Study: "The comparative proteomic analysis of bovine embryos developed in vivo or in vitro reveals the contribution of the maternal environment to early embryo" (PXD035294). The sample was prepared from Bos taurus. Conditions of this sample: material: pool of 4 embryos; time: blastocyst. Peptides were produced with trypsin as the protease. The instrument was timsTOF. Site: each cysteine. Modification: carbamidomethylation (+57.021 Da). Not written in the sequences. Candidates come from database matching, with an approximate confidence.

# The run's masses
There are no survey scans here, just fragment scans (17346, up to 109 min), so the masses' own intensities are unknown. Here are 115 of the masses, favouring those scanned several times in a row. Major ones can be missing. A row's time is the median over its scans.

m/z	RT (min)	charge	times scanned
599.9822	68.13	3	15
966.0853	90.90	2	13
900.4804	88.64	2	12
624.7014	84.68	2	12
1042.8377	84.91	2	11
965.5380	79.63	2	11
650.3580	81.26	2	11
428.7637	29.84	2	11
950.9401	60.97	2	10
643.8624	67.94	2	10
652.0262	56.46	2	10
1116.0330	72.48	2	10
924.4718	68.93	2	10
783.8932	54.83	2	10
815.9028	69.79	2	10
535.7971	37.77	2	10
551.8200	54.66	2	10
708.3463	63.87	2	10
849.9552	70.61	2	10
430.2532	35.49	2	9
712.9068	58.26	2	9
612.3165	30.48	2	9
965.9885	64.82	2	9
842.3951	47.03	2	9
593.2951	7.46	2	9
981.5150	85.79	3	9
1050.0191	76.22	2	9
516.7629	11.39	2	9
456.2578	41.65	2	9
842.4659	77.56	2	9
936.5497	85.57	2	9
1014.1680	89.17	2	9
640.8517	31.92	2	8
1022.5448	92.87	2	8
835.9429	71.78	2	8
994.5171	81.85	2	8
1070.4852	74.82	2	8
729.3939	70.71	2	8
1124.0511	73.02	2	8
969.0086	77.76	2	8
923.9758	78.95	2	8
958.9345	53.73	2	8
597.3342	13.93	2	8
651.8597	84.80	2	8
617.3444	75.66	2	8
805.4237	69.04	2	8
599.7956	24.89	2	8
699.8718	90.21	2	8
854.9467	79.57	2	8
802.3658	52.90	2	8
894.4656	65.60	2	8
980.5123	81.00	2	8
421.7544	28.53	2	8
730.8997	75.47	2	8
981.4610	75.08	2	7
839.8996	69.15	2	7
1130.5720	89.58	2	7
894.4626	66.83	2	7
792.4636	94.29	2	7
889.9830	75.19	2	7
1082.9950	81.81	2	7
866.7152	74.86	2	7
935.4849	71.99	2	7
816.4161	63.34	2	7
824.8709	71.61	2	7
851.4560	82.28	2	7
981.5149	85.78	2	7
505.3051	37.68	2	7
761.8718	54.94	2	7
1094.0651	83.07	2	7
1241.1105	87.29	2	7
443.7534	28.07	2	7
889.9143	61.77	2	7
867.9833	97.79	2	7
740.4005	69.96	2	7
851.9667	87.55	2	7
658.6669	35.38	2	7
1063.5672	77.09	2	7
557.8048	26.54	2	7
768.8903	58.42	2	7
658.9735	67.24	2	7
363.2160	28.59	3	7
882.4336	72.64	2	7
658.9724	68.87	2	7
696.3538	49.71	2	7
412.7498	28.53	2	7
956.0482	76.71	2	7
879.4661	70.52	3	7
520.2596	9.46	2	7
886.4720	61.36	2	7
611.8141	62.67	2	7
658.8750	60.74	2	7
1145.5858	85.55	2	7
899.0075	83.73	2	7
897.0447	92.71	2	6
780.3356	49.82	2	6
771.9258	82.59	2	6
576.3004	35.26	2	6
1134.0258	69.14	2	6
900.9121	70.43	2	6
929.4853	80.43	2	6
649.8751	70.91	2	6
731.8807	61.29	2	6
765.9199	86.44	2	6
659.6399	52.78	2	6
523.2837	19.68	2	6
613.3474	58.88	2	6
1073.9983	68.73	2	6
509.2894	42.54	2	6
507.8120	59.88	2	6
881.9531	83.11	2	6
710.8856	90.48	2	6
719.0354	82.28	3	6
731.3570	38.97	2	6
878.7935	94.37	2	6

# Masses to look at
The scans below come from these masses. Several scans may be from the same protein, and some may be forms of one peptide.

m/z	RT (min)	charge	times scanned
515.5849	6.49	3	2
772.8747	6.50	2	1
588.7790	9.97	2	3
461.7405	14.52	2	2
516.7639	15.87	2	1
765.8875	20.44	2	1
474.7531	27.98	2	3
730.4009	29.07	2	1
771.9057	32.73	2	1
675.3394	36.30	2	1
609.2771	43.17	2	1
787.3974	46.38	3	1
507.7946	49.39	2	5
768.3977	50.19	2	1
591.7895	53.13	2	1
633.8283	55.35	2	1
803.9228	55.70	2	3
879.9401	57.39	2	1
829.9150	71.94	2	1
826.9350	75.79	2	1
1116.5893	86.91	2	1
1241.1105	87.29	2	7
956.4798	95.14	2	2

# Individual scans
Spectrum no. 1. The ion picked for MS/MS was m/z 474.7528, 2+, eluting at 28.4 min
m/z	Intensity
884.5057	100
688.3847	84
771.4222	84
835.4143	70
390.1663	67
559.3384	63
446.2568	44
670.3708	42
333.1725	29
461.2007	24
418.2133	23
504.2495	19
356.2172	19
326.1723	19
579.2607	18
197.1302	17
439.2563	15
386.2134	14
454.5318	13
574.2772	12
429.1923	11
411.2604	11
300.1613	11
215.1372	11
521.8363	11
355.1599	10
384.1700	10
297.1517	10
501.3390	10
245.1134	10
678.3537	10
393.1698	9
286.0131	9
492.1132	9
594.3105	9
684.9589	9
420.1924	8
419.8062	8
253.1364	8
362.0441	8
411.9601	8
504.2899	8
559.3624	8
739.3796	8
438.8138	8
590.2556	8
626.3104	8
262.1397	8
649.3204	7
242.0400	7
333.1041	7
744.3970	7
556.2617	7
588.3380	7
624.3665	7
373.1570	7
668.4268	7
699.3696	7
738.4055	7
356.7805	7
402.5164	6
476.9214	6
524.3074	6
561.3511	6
Peak identities: 262.1397 (y2 +DK) | 333.1725 (y3 +A) | 446.2568 (y4 +L) | 559.3384 (y5 +I) | 688.3847 (y6 +E) | 835.4143 (y7 +M(+15.99)) | 418.2133 (y7^2) | 390.1663 (b3 +LM(+15.99)E) | 245.1134 (y2-NH3) | 670.3708 (y6-H2O) | 771.4222 (y7-CH4SO) | 386.2134 (y7-CH4SO^2) | 356.2172 (int EIL)
Best match: LM(+15.99)EILADK (confidence 0.99)
From: Ribosome binding protein 1 (RRBP1, F1MDC1)

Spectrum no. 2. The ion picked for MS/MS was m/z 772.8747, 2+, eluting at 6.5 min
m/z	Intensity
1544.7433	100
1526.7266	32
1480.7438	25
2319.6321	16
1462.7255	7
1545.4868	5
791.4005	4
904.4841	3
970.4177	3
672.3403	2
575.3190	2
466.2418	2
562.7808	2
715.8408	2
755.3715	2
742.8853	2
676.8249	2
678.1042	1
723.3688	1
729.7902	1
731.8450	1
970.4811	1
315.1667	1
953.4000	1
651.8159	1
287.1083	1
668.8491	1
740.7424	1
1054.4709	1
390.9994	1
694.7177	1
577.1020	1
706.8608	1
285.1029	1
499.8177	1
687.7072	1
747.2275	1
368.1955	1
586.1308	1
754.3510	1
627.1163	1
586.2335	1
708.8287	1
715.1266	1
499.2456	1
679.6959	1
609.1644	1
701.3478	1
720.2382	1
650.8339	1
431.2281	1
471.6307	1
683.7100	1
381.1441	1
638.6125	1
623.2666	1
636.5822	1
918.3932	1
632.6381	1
Peak identities: 575.3190 (y5) | 791.4005 (y7 +TD) | 904.4841 (y8 +L) | 651.8159 (y11^2 +NHM(+15.99)) | 754.3510 (b6) | 970.4177 (b8 +TD) | 672.3403 (y6-H2O) | 623.2666 (b5-H2O) | 953.4000 (b8-NH3) | 1054.4709 (b9-NH3) | 1544.7433 (prec)
Best match: ELNHM(+15.99)LTDTGNRK (confidence 0.90)
From: Protein S100-A16 (S100A16, Q0VCM0)

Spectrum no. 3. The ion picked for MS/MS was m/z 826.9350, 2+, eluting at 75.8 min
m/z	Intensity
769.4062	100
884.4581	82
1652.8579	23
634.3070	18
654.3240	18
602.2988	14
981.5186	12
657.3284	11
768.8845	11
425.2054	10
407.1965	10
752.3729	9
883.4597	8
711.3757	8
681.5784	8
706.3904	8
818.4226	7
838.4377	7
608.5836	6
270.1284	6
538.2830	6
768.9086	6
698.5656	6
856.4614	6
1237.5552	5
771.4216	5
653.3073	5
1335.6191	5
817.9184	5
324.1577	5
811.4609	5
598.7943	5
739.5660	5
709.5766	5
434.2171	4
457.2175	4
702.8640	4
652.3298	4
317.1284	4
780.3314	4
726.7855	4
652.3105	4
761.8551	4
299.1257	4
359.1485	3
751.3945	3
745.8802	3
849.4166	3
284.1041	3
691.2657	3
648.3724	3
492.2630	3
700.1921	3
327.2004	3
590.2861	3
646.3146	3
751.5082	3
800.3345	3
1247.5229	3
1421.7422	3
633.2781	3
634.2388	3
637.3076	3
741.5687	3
Peak identities: 769.4062 (y7) | 883.4597 (y8 +N) | 457.2175 (b4) | 657.3284 (b6 +SL) | 884.4581 (b8 +LN) | 981.5186 (b9 +P) | 1421.7422 (b13) | 711.3757 (b13^2) | 327.2004 (y3-H2O) | 751.3945 (y7-H2O) | 752.3729 (y7-NH3) | 434.2171 (b8-NH3^2) | 646.3146 (b12-NH3^2) | 702.8640 (b13-NH3^2) | 856.4614 (a8) | 817.9184 (prec-H2O^2) | 818.4226 (prec-NH3^2) | 1652.8579 (prec) | 425.2054 (int PPET) | 538.2830 (int PPETL) | 652.3298 (int PPETLN)
Best match: YHGVSLLNPPETLNV (confidence 0.90)
From: Cyclin-A2 (CCNA2, P30274)

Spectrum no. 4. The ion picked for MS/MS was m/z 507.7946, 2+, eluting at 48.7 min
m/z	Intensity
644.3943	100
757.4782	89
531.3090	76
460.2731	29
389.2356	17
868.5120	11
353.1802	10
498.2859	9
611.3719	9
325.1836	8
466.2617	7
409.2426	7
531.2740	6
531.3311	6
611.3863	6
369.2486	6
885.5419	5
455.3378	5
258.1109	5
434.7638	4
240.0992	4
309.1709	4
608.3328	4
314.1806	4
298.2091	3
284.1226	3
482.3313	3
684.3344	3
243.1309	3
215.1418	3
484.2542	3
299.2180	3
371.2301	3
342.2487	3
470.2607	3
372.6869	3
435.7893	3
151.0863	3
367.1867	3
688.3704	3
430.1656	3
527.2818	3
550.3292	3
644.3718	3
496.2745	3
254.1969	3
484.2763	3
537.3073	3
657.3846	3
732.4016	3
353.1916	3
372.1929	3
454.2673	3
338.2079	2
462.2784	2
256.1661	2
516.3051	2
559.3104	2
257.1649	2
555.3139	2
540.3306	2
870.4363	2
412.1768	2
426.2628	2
Peak identities: 389.2356 (y3 +LEK) | 460.2731 (y4 +A) | 531.3090 (y5 +A) | 644.3943 (y6 +L) | 757.4782 (y7 +I) | 885.5419 (y8 +Q) | 258.1109 (b2 +EQ) | 484.2763 (b4 +IL) | 555.3139 (b5 +A) | 371.2301 (y3-H2O) | 868.5120 (y8-NH3) | 434.7638 (y8-NH3^2) | 240.0992 (b2-H2O) | 353.1802 (b3-H2O) | 466.2617 (b4-H2O) | 537.3073 (b5-H2O) | 608.3328 (b6-H2O) | 243.1309 (int LE) | 256.1661 (int LAA) | 298.2091 (int ILA) | 369.2486 (int ILAA)
Best match: EQILAALEK (confidence 0.99)
From: Prosaposin (PSAP, P26779)

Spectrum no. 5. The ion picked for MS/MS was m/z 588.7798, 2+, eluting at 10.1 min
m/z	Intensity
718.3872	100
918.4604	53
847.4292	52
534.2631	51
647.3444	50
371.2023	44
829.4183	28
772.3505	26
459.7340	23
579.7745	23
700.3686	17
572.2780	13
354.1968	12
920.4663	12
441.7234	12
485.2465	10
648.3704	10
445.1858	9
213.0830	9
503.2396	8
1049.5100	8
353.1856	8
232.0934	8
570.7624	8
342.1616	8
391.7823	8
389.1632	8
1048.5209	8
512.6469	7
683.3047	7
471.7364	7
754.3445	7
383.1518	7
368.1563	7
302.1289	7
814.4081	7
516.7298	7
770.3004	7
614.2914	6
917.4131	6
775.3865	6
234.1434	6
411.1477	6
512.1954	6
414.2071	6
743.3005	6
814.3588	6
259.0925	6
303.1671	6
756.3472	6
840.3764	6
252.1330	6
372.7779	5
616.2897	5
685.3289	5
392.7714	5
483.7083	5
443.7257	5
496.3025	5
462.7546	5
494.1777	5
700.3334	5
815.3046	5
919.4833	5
Peak identities: 234.1434 (y2 +SK) | 371.2023 (y3 +H) | 534.2631 (y4 +Y) | 647.3444 (y5 +L) | 718.3872 (y6 +A) | 847.4292 (y7 +E) | 918.4604 (y8 +A) | 459.7340 (y8^2) | 259.0925 (b2 +EE) | 353.1856 (y3-H2O) | 700.3686 (y6-H2O) | 829.4183 (y7-H2O) | 512.1954 (b5-H2O) | 302.1289 (a3) | 579.7745 (prec-H2O^2) | 485.2465 (int ALYH)
Best match: EEAEALYHSK (confidence 0.99)
From: Keratin, type II cytoskeletal 2 epidermal (KRT2, P35908, Homo sapiens) (or a close relative), a common contaminant

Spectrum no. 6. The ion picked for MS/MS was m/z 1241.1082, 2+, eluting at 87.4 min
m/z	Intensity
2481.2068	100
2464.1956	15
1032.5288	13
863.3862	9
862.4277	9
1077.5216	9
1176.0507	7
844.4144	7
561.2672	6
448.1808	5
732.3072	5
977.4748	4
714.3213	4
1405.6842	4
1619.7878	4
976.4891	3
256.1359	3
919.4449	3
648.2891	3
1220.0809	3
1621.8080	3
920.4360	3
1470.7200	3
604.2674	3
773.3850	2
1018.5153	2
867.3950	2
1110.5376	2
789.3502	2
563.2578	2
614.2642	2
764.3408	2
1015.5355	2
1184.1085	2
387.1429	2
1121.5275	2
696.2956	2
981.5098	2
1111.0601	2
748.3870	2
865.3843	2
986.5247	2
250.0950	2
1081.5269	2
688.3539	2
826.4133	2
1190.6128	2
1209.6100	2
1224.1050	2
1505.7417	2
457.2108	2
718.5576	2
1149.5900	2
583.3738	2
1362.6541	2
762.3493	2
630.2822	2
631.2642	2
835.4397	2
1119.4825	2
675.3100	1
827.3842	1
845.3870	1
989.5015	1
Peak identities: 604.2674 (y5) | 675.3100 (y6 +A) | 762.3493 (y7 +S) | 863.3862 (y8 +T) | 976.4891 (y9 +L) | 1077.5216 (y10 +T) | 1190.6128 (y11 +I) | 1362.6541 (y13 +GD) | 1619.7878 (y16 +GIS) | 1110.5376 (y22^2) | 1184.1085 (y23^2 +F) | 448.1808 (b4) | 561.2672 (b5 +I) | 648.2891 (b6 +S) | 862.4277 (b8 +TL) | 919.4449 (b9 +G) | 1032.5288 (b10 +I) | 1505.7417 (b15) | 845.3870 (y8-H2O) | 630.2822 (b6-H2O) | 631.2642 (b6-NH3) | 732.3072 (b7-NH3) | 844.4144 (b8-H2O) | 2481.2068 (prec)
Best match: NFGEISTLGISGDITLTSASHTM(+15.99)I (confidence 0.99)
From: Galectin (LGALS3, A6QLZ0)

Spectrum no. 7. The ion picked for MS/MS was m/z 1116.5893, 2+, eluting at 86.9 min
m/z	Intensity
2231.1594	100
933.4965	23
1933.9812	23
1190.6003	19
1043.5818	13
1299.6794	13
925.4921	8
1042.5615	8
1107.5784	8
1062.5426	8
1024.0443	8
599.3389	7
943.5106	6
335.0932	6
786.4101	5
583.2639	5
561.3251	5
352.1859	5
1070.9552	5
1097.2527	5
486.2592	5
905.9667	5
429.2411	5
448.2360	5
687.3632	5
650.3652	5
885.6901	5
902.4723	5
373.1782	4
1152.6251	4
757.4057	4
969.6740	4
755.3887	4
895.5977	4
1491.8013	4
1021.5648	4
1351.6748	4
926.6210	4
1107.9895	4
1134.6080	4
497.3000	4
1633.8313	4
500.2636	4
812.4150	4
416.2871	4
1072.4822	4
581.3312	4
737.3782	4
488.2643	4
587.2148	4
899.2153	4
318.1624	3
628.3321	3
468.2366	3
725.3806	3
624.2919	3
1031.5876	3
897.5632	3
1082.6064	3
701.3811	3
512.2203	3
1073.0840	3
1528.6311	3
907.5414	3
Peak identities: 448.2360 (y4) | 561.3251 (y5 +L) | 933.4965 (y8 +PFQ) | 1062.5426 (y9 +E) | 1190.6003 (y10 +Q) | 1633.8313 (y15) | 902.4723 (y17^2 +GL) | 1073.0840 (y20^2 +VIE) | 429.2411 (b4) | 486.2592 (b5 +G) | 599.3389 (b6 +L) | 943.5106 (b10) | 1042.5615 (b11 +V) | 1299.6794 (b13 +QE) | 468.2366 (b5-H2O) | 581.3312 (b6-H2O) | 725.3806 (b8-H2O) | 812.4150 (b9-H2O) | 925.4921 (b10-H2O) | 1152.6251 (b12-H2O) | 1107.5784 (prec-H2O^2)
Best match: SVIEGLSGSLVQEPFQLATEK (confidence 0.99)
From: Targeting protein for Xklp2 (TPX2, A6H6Z7)

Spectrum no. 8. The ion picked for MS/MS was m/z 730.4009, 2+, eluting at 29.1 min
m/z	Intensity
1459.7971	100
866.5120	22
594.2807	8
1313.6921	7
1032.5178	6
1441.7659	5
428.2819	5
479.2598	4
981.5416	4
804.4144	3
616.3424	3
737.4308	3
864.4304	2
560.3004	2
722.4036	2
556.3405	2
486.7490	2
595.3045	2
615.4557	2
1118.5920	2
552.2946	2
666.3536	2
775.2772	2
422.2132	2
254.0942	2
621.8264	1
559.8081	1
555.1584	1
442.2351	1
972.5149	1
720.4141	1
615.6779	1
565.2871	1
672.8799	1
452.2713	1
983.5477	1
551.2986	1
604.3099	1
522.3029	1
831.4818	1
Peak identities: 428.2819 (y4) | 556.3405 (y6 +GA) | 866.5120 (y9 +PGR) | 981.5416 (y10 +D) | 1118.5920 (y11 +H) | 559.8081 (y11^2) | 616.3424 (y12^2 +I) | 672.8799 (y13^2 +I) | 479.2598 (b4) | 594.2807 (b5 +D) | 1032.5178 (b10) | 565.2871 (b11^2 +P) | 621.8264 (b12^2 +L) | 1313.6921 (b13 +A) | 551.2986 (y11-NH3^2) | 1459.7971 (prec)
Best match: DIIHDPGRGAPLAK (confidence 0.99)
From: Large ribosomal subunit protein uL2 (RPL8, Q3T0S6)

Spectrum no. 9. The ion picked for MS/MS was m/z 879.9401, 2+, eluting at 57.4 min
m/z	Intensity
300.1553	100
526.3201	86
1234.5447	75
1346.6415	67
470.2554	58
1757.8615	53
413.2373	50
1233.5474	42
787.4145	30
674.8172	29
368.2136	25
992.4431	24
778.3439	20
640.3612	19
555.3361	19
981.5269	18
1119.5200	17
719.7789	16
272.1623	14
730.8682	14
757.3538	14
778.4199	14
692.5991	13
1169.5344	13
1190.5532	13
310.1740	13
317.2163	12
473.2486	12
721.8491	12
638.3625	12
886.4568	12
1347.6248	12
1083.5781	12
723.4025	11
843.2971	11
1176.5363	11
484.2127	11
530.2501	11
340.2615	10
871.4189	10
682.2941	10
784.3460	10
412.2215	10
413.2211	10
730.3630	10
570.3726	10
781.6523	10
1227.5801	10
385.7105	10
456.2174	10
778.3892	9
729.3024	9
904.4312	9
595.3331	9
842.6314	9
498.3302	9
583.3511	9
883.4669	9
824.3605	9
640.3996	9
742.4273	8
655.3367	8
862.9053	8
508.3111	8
Peak identities: 310.1740 (y2 +YK) | 473.2486 (y3 +Y) | 778.3439 (y6 +TM(+15.99)G) | 1119.5200 (y9 +QNV) | 1176.5363 (y10 +G) | 1233.5474 (y11 +G) | 1346.6415 (y12 +I) | 730.3630 (y13^2 +L) | 300.1553 (b3 +GEI) | 413.2373 (b4 +L) | 526.3201 (b5 +I) | 583.3511 (b6 +G) | 640.3612 (b7 +G) | 981.5269 (b10 +QNV) | 456.2174 (y3-NH3) | 721.8491 (y13-NH3^2) | 778.3892 (y14-NH3^2) | 508.3111 (b5-H2O) | 272.1623 (a3) | 498.3302 (a5) | 871.4189 (prec-NH3^2) | 340.2615 (int ILI) | 730.8682 (y13^2 13C)
Best match: GEILIGGQNVTM(+15.99)GYYK (confidence 0.99)
From: long-chain-fatty-acid--CoA ligase (ACSL3, F1MEX9)

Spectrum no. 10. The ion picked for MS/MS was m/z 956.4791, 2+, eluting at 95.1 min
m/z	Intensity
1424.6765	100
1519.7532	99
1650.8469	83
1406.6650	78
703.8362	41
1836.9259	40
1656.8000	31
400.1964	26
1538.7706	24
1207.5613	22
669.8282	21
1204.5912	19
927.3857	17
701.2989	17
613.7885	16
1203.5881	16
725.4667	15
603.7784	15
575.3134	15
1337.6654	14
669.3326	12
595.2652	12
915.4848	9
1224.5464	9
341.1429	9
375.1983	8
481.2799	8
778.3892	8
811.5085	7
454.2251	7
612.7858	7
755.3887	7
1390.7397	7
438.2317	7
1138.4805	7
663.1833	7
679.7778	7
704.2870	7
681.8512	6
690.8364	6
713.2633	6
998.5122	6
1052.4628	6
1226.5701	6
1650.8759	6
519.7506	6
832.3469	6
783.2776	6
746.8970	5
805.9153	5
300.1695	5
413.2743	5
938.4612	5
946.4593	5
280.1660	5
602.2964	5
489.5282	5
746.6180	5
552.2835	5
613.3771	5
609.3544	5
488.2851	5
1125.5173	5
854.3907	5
Peak identities: 375.1983 (y3 +LWG) | 488.2851 (y4 +L) | 575.3134 (y5 +S) | 400.1964 (b4) | 701.2989 (b7 +PGM(+15.99)) | 927.3857 (b9 +PE) | 1125.5173 (b11 +PT) | 1224.5464 (b12 +V) | 612.7858 (b12^2) | 1337.6654 (b13 +L) | 669.3326 (b13^2) | 1424.6765 (b14 +S) | 1650.8469 (b16 +LL) | 1836.9259 (b17 +W) | 1207.5613 (b12-NH3) | 603.7784 (b12-H2O^2) | 1406.6650 (b14-H2O) | 703.8362 (b14-H2O^2) | 1519.7532 (b15-H2O) | 300.1695 (int LW) | 341.1429 (int GADP) | 413.2743 (int VLSL)
Best match: RGADPGM(+15.99)PEPTVLSLLWG (confidence 0.99)
From: Mitochondrial import receptor subunit TOM7 homolog (TOMM7, Q2KI08)

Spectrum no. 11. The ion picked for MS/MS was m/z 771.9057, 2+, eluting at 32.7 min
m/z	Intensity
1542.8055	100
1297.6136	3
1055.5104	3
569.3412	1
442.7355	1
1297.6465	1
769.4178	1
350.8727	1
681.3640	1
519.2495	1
Peak identities: 569.3412 (b5) | 769.4178 (b7 +EA) | 1055.5104 (b10 +NGD) | 1297.6465 (b12 +LE) | 681.3640 (b6-NH3) | 519.2495 (b10-H2O^2) | 1542.8055 (prec)
Best match: VRALEEANGDLEVK (confidence 0.90)
From: Keratin, type I cytoskeletal 19 (KRT19, P08728) (or a close relative)

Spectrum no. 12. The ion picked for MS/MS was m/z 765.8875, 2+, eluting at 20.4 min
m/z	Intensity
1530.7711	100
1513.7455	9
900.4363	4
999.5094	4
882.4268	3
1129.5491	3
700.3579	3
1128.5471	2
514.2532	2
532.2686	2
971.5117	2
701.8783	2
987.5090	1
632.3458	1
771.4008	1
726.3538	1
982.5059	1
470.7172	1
Peak identities: 532.2686 (y4) | 987.5090 (y8) | 700.3579 (b6) | 900.4363 (b8 +EA) | 999.5094 (b9 +V) | 1128.5471 (b10 +E) | 514.2532 (y4-H2O) | 882.4268 (b8-H2O) | 971.5117 (a9) | 1530.7711 (prec) | 1129.5491 (b10 13C)
Best match: EATELREAVEQQK (confidence 0.90)
From: Ribosome binding protein 1 (RRBP1, F1MDC1)

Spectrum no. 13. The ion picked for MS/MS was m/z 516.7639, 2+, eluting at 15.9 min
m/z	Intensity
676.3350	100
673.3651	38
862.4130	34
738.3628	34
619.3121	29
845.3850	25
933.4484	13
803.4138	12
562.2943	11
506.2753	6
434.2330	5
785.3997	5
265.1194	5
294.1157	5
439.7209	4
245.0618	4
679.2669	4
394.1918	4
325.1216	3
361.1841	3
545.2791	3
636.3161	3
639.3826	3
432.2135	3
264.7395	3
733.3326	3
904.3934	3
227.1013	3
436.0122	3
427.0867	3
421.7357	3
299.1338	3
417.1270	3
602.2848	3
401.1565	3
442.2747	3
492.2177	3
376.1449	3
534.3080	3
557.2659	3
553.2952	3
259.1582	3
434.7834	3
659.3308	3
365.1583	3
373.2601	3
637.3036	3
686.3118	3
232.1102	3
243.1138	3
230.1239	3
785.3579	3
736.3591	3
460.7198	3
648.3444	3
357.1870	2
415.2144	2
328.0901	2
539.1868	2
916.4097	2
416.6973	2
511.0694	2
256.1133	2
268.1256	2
Peak identities: nothing assigned
Best match: unassigned

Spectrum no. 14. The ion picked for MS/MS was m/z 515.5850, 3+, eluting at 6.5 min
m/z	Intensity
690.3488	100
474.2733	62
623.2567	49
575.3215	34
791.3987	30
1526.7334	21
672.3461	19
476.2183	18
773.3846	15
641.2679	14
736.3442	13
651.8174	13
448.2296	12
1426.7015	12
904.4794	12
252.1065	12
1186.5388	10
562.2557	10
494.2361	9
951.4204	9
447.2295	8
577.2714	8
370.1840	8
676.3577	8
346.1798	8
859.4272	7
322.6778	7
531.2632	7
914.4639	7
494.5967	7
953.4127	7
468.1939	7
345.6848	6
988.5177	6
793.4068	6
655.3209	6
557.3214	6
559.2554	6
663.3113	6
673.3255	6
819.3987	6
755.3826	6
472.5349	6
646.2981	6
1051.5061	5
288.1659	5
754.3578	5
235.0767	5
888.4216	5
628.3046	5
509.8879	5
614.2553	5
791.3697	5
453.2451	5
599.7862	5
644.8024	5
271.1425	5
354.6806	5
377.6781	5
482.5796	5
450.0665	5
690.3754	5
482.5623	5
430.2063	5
Same neutral mass as scan 2, at another charge and at about the same time. Shared peaks include that scan's b6, y5, y7, y8 and y11^2.
Peak identities: 474.2733 (y4) | 575.3215 (y5 +T) | 288.1659 (y5^2) | 690.3488 (y6 +D) | 345.6848 (y6^2) | 791.3987 (y7 +T) | 904.4794 (y8 +L) | 1051.5061 (y9 +M(+15.99)) | 651.8174 (y11^2 +NH) | 494.2361 (b4) | 641.2679 (b5 +M(+15.99)) | 754.3578 (b6 +L) | 377.6781 (b6^2) | 557.3214 (y5-H2O) | 672.3461 (y6-H2O) | 673.3255 (y6-NH3) | 773.3846 (y7-H2O) | 476.2183 (b4-H2O) | 577.2714 (b5-CH4SO) | 623.2567 (b5-H2O) | 736.3442 (b6-H2O) | 953.4127 (b8-NH3) | 252.1065 (int NH)
Best match: ELNHM(+15.99)LTDTGNRK (confidence 0.99)
From: Protein S100-A16 (S100A16, Q0VCM0)

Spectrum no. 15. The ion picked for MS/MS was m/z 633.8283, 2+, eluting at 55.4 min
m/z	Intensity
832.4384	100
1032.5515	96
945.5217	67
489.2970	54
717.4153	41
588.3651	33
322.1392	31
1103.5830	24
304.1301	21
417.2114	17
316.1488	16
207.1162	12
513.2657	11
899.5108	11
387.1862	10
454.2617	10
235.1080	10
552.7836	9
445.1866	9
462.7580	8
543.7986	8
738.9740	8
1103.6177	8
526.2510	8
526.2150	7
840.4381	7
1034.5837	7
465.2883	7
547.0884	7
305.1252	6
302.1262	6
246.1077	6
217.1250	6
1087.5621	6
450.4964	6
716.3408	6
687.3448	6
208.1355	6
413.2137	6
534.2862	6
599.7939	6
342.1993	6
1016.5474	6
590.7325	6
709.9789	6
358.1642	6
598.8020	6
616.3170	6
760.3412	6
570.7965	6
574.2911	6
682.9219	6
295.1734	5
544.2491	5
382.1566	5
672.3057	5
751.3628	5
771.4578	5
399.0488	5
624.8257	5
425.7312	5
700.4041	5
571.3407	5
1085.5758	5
Peak identities: 489.2970 (y4) | 588.3651 (y5 +V) | 717.4153 (y6 +E) | 832.4384 (y7 +D) | 945.5217 (y8 +L) | 1032.5515 (y9 +S) | 1103.5830 (y10 +A) | 235.1080 (b2 +YA) | 322.1392 (b3 +S) | 571.3407 (y5-NH3) | 1085.5758 (y10-H2O) | 304.1301 (b3-H2O) | 417.2114 (b4-H2O) | 760.3412 (b7-H2O) | 207.1162 (a2) | 624.8257 (prec-H2O^2) | 316.1488 (int SLD) | 342.1993 (int EVL) | 387.1862 (int ASLD)
Best match: YASLDEVLQTK (confidence 0.99)
From: Pleckstrin homology and RhoGEF domain containing G3 (PLEKHG3, A0A3Q1LML1)

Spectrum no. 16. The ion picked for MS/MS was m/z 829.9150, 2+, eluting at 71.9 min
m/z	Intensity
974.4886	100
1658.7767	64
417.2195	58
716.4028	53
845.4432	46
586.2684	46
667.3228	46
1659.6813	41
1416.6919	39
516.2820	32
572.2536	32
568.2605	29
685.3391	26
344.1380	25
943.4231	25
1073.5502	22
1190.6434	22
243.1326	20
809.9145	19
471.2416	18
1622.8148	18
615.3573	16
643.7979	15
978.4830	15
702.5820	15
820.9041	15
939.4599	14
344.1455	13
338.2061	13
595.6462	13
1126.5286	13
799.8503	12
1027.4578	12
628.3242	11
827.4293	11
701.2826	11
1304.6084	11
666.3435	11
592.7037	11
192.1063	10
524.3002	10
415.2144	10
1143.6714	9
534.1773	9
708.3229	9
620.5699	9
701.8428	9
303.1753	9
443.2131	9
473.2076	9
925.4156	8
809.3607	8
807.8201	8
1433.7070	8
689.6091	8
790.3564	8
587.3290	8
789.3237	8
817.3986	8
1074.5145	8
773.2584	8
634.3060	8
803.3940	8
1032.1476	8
Peak identities: 303.1753 (y2 +QR) | 417.2195 (y3 +N) | 516.2820 (y4 +V) | 615.3573 (y5 +V) | 716.4028 (y6 +T) | 845.4432 (y7 +E) | 974.4886 (y8 +E) | 1073.5502 (y9 +V) | 1416.6919 (y12 +LDD) | 243.1326 (b2 +EL) | 471.2416 (b4 +LD) | 586.2684 (b5 +D) | 685.3391 (b6 +V) | 943.4231 (b8 +EE) | 827.4293 (y7-H2O) | 643.7979 (y11-NH3^2) | 338.2061 (b3-H2O) | 568.2605 (b5-H2O) | 667.3228 (b6-H2O) | 925.4156 (b8-H2O) | 820.9041 (prec-H2O^2) | 344.1455 (int LDD) | 443.2131 (int LDDV)
Best match: ELLDDVEETVVNQR (confidence 0.99)
From: RNA-binding protein 34 (RBM34, F6QT33)

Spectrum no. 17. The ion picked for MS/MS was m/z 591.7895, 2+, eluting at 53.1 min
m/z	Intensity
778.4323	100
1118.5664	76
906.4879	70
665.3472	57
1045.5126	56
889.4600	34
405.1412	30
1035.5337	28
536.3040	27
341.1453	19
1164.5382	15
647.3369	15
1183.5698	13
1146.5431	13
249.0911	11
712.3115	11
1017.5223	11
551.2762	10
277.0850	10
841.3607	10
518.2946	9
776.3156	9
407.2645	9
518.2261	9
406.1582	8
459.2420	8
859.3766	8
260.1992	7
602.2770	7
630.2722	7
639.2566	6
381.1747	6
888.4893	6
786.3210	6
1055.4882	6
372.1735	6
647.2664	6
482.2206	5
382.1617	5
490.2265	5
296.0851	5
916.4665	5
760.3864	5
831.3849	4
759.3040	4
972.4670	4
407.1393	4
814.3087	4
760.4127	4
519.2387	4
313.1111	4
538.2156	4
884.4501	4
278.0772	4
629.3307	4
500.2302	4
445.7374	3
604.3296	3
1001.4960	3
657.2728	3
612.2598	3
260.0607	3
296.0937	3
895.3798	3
Peak identities: 260.1992 (y2 +LK) | 407.2645 (y3 +F) | 536.3040 (y4 +E) | 665.3472 (y5 +E) | 778.4323 (y6 +L) | 906.4879 (y7 +Q) | 1035.5337 (y8 +E) | 277.0850 (b2 +M(+15.99)E) | 405.1412 (b3 +Q) | 518.2261 (b4 +L) | 647.2664 (b5 +E) | 776.3156 (b6 +E) | 518.2946 (y4-H2O) | 647.3369 (y5-H2O) | 760.4127 (y6-H2O) | 888.4893 (y7-H2O) | 889.4600 (y7-NH3) | 1017.5223 (y8-H2O) | 341.1453 (b3-CH4SO) | 712.3115 (b6-CH4SO) | 859.3766 (b7-CH4SO) | 972.4670 (b8-CH4SO) | 249.0911 (a2) | 372.1735 (int LEE) | 406.1582 (int EEF) | 500.2302 (int EQLE)
Best match: M(+15.99)EQLEEFLK (confidence 0.99)
From: Oocyte-expressed protein homolog (OOEP, A0JNQ6)

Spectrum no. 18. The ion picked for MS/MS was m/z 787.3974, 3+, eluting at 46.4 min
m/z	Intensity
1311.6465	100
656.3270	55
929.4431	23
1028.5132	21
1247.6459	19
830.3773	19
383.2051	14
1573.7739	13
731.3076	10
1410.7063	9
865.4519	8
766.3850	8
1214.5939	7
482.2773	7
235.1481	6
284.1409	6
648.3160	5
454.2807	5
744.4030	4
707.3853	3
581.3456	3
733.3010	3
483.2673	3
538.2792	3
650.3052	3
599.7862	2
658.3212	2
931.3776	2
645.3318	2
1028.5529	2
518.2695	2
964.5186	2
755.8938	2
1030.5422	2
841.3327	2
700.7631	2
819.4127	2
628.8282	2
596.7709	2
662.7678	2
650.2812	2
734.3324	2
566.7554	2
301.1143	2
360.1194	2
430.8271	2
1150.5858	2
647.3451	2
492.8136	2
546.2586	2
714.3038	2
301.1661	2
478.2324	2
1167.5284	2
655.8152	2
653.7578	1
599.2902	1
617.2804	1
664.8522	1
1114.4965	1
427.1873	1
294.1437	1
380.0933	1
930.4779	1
Peak identities: nothing assigned
Best match: none found

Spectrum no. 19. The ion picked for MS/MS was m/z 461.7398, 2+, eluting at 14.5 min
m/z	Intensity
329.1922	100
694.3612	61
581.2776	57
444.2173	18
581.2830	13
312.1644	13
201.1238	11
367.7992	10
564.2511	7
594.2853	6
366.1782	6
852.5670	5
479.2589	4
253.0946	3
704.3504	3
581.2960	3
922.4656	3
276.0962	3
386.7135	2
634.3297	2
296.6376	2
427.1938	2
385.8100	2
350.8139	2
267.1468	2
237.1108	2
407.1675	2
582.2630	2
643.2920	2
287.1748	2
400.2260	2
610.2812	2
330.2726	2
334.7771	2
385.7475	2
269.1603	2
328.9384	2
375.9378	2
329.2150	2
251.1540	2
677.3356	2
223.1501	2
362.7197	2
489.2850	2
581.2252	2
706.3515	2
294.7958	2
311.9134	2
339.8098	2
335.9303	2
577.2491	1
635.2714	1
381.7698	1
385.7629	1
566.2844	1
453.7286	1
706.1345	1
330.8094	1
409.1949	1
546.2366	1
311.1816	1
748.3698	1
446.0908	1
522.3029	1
Compared with scan 8, the neutral mass is about 537.32 Da lighter. Recurring here: scan 8's b4 and b5. Shifted by that mass: scan 8's y9 to 329.1922 (y3 here), y10 to 444.2173 (y4 here), y11 to 581.2776 (y5 here).
Peak identities: 329.1922 (y3 +PGR) | 444.2173 (y4 +D) | 581.2776 (y5 +H) | 694.3612 (y6 +I) | 479.2589 (b4) | 594.2853 (b5 +D) | 748.3698 (b7 +PG) | 311.1816 (y3-H2O) | 312.1644 (y3-NH3) | 427.1938 (y4-NH3) | 564.2511 (y5-NH3) | 677.3356 (y6-NH3) | 201.1238 (a2) | 922.4656 (prec) | 253.0946 (int HD) | 366.1782 (int IHD) | 407.1675 (int HDPG)
Best match: DIIHDPGR (confidence 0.99)
From: Large ribosomal subunit protein uL2 (RPL8, Q3T0S6)

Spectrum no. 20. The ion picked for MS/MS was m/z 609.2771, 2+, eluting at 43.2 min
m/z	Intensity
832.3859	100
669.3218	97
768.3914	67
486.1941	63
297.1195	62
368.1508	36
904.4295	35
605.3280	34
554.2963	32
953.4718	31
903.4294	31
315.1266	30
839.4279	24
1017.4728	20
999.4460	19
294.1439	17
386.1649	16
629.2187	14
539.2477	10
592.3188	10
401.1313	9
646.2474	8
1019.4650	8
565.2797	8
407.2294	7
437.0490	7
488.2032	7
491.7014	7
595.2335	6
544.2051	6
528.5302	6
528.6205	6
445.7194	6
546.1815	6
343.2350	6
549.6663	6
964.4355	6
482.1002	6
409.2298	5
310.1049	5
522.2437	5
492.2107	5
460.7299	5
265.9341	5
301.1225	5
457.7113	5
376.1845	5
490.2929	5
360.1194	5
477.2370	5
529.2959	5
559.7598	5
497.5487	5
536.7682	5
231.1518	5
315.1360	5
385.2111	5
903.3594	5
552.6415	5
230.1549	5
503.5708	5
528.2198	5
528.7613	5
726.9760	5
Peak identities: 294.1439 (y2 +M(+15.99)K) | 407.2294 (y3 +I) | 554.2963 (y4 +F) | 669.3218 (y5 +D) | 832.3859 (y6 +Y) | 903.4294 (y7 +A) | 1017.4728 (y8 +N) | 315.1266 (b3 +EAN) | 386.1649 (b4 +A) | 605.3280 (y5-CH4SO) | 768.3914 (y6-CH4SO) | 839.4279 (y7-CH4SO) | 953.4718 (y8-CH4SO) | 999.4460 (y8-H2O) | 297.1195 (b3-H2O) | 368.1508 (b4-H2O) | 646.2474 (b6-H2O) | 376.1845 (int DFI) | 539.2477 (int YDFI) | 904.4295 (y7 13C)
Best match: EANAYDFIM(+15.99)K (confidence 0.99)
From: ATP binding cassette subfamily B member 1 (ABCB1, A0A3Q1MB23)

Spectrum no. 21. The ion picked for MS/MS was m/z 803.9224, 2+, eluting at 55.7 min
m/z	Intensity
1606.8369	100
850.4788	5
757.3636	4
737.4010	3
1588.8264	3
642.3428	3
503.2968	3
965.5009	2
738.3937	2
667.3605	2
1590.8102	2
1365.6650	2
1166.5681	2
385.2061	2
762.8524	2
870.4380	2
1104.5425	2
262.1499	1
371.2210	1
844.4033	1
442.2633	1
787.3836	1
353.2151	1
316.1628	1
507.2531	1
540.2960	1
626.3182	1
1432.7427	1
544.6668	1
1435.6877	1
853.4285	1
Peak identities: 262.1499 (y2 +SR) | 503.2968 (y4 +QL) | 737.4010 (y6 +AY) | 850.4788 (y7 +I) | 965.5009 (y8 +D) | 1365.6650 (y12) | 442.2633 (b4) | 642.3428 (b6 +AE) | 757.3636 (b7 +D) | 1104.5425 (b10 +IAY) | 1432.7427 (b13 +QLS) | 353.2151 (b3-H2O) | 853.4285 (b8-NH3) | 1606.8369 (prec)
Best match: KLEAAEDIAYQLSR (confidence 0.99)
From: Prohibitin 1 (PHB1, Q3T165)

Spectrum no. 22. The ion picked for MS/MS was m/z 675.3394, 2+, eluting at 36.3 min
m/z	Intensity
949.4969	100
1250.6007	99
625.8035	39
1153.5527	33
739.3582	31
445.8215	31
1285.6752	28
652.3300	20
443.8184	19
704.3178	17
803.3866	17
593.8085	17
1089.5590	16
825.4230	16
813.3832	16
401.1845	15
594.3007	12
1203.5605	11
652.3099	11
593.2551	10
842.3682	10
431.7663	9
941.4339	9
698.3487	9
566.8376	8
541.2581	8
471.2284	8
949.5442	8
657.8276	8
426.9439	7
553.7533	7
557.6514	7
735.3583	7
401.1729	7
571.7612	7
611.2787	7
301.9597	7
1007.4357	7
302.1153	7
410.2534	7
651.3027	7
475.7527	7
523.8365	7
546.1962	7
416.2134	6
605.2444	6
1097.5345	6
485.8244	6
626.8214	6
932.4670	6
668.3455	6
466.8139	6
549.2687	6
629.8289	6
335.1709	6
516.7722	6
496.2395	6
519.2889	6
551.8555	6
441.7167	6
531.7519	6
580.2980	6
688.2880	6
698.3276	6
Peak identities: 652.3300 (y5) | 739.3582 (y6 +S) | 949.4969 (y8 +PL) | 1153.5527 (y10 +GM(+15.99)) | 1250.6007 (y11 +P) | 625.8035 (y11^2) | 401.1845 (b4) | 698.3487 (b7 +PLS) | 813.3832 (b8 +D) | 941.4339 (b9 +Q) | 1203.5605 (b11 +YV) | 519.2889 (y4-H2O) | 932.4670 (y8-NH3) | 1089.5590 (y10-CH4SO) | 593.8085 (y11-CH4SO^2) | 302.1153 (int PGM(+15.99)) | 541.2581 (int PLSDQ) | 704.3178 (int PLSDQY)
Best match: VPGM(+15.99)PLSDQYVK (confidence 0.99)
From: AP-3 complex subunit delta-1 (AP3D1, Q865S1)

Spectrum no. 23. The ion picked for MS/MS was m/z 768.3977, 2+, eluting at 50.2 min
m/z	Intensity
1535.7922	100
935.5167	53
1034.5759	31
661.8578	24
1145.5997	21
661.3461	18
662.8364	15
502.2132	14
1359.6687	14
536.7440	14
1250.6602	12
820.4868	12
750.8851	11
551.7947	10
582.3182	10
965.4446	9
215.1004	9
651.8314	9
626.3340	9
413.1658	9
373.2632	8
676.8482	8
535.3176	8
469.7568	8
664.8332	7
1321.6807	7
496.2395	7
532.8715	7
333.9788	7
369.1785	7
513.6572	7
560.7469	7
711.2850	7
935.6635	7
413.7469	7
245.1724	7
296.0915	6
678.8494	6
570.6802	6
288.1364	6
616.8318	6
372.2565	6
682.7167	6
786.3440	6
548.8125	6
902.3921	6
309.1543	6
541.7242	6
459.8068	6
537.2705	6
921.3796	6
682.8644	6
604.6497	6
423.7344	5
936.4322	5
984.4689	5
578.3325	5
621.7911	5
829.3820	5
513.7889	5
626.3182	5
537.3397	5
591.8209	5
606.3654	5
Peak identities: 372.2565 (y3 +KPK) | 535.3176 (y4 +Y) | 606.3654 (y5 +A) | 820.4868 (y7 +LT) | 935.5167 (y8 +D) | 1034.5759 (y9 +V) | 582.3182 (y10^2 +E) | 1250.6602 (y11 +S) | 1321.6807 (y12 +A) | 661.3461 (y12^2) | 215.1004 (b2 +DV) | 502.2132 (b5 +ASE) | 829.3820 (b8 +VDL) | 1145.5997 (y10-H2O) | 616.8318 (y11-H2O^2)
Best match: DVASEVDLTAYKPK (confidence 0.99)
From: ESF1 nucleolar pre-rRNA processing protein homolog (ESF1, A0AAA9TQ21)

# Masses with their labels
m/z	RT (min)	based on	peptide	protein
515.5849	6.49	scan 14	ELNHM(+15.99)LTDTGNRK	S100A16
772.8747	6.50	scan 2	ELNHM(+15.99)LTDTGNRK	S100A16
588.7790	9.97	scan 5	EEAEALYHSK	KRT2 of Homo sapiens (or a close relative), a contaminant
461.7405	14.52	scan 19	DIIHDPGR	RPL8
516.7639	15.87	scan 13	unlabelled	-
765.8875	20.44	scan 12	EATELREAVEQQK	RRBP1
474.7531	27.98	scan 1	LM(+15.99)EILADK	RRBP1
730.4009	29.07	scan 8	DIIHDPGRGAPLAK	RPL8
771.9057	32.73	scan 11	VRALEEANGDLEVK	KRT19 (or a close relative)
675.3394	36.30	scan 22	VPGM(+15.99)PLSDQYVK	AP3D1
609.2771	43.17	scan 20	EANAYDFIM(+15.99)K	ABCB1
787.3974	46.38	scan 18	unlabelled	-
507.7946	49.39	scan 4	EQILAALEK	PSAP
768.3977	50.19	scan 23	DVASEVDLTAYKPK	ESF1
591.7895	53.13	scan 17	M(+15.99)EQLEEFLK	OOEP
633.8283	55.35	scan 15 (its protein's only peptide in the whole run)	YASLDEVLQTK	PLEKHG3 (rests on one peptide)
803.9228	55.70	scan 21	KLEAAEDIAYQLSR	PHB1
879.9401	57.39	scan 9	GEILIGGQNVTM(+15.99)GYYK	ACSL3
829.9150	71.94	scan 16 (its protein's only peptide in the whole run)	ELLDDVEETVVNQR	RBM34 (rests on one peptide)
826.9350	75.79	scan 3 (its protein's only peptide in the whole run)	YHGVSLLNPPETLNV	CCNA2 (rests on one peptide)
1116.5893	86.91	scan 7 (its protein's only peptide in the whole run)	SVIEGLSGSLVQEPFQLATEK	TPX2 (rests on one peptide)
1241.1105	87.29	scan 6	NFGEISTLGISGDITLTSASHTM(+15.99)I	LGALS3
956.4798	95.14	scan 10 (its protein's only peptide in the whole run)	RGADPGM(+15.99)PEPTVLSLLWG	TOMM7 (rests on one peptide)

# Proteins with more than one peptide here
- Scans 1 and 12: 2 peptides of Ribosome binding protein 1 (RRBP1, F1MDC1). These scans cover residues 822-829 and 1151-1163 of its 1551 residues.
- Scans 8 and 19: 2 peptides of Large ribosomal subunit protein uL2 (RPL8, Q3T0S6). These scans cover residues 47-60 of its 257 residues.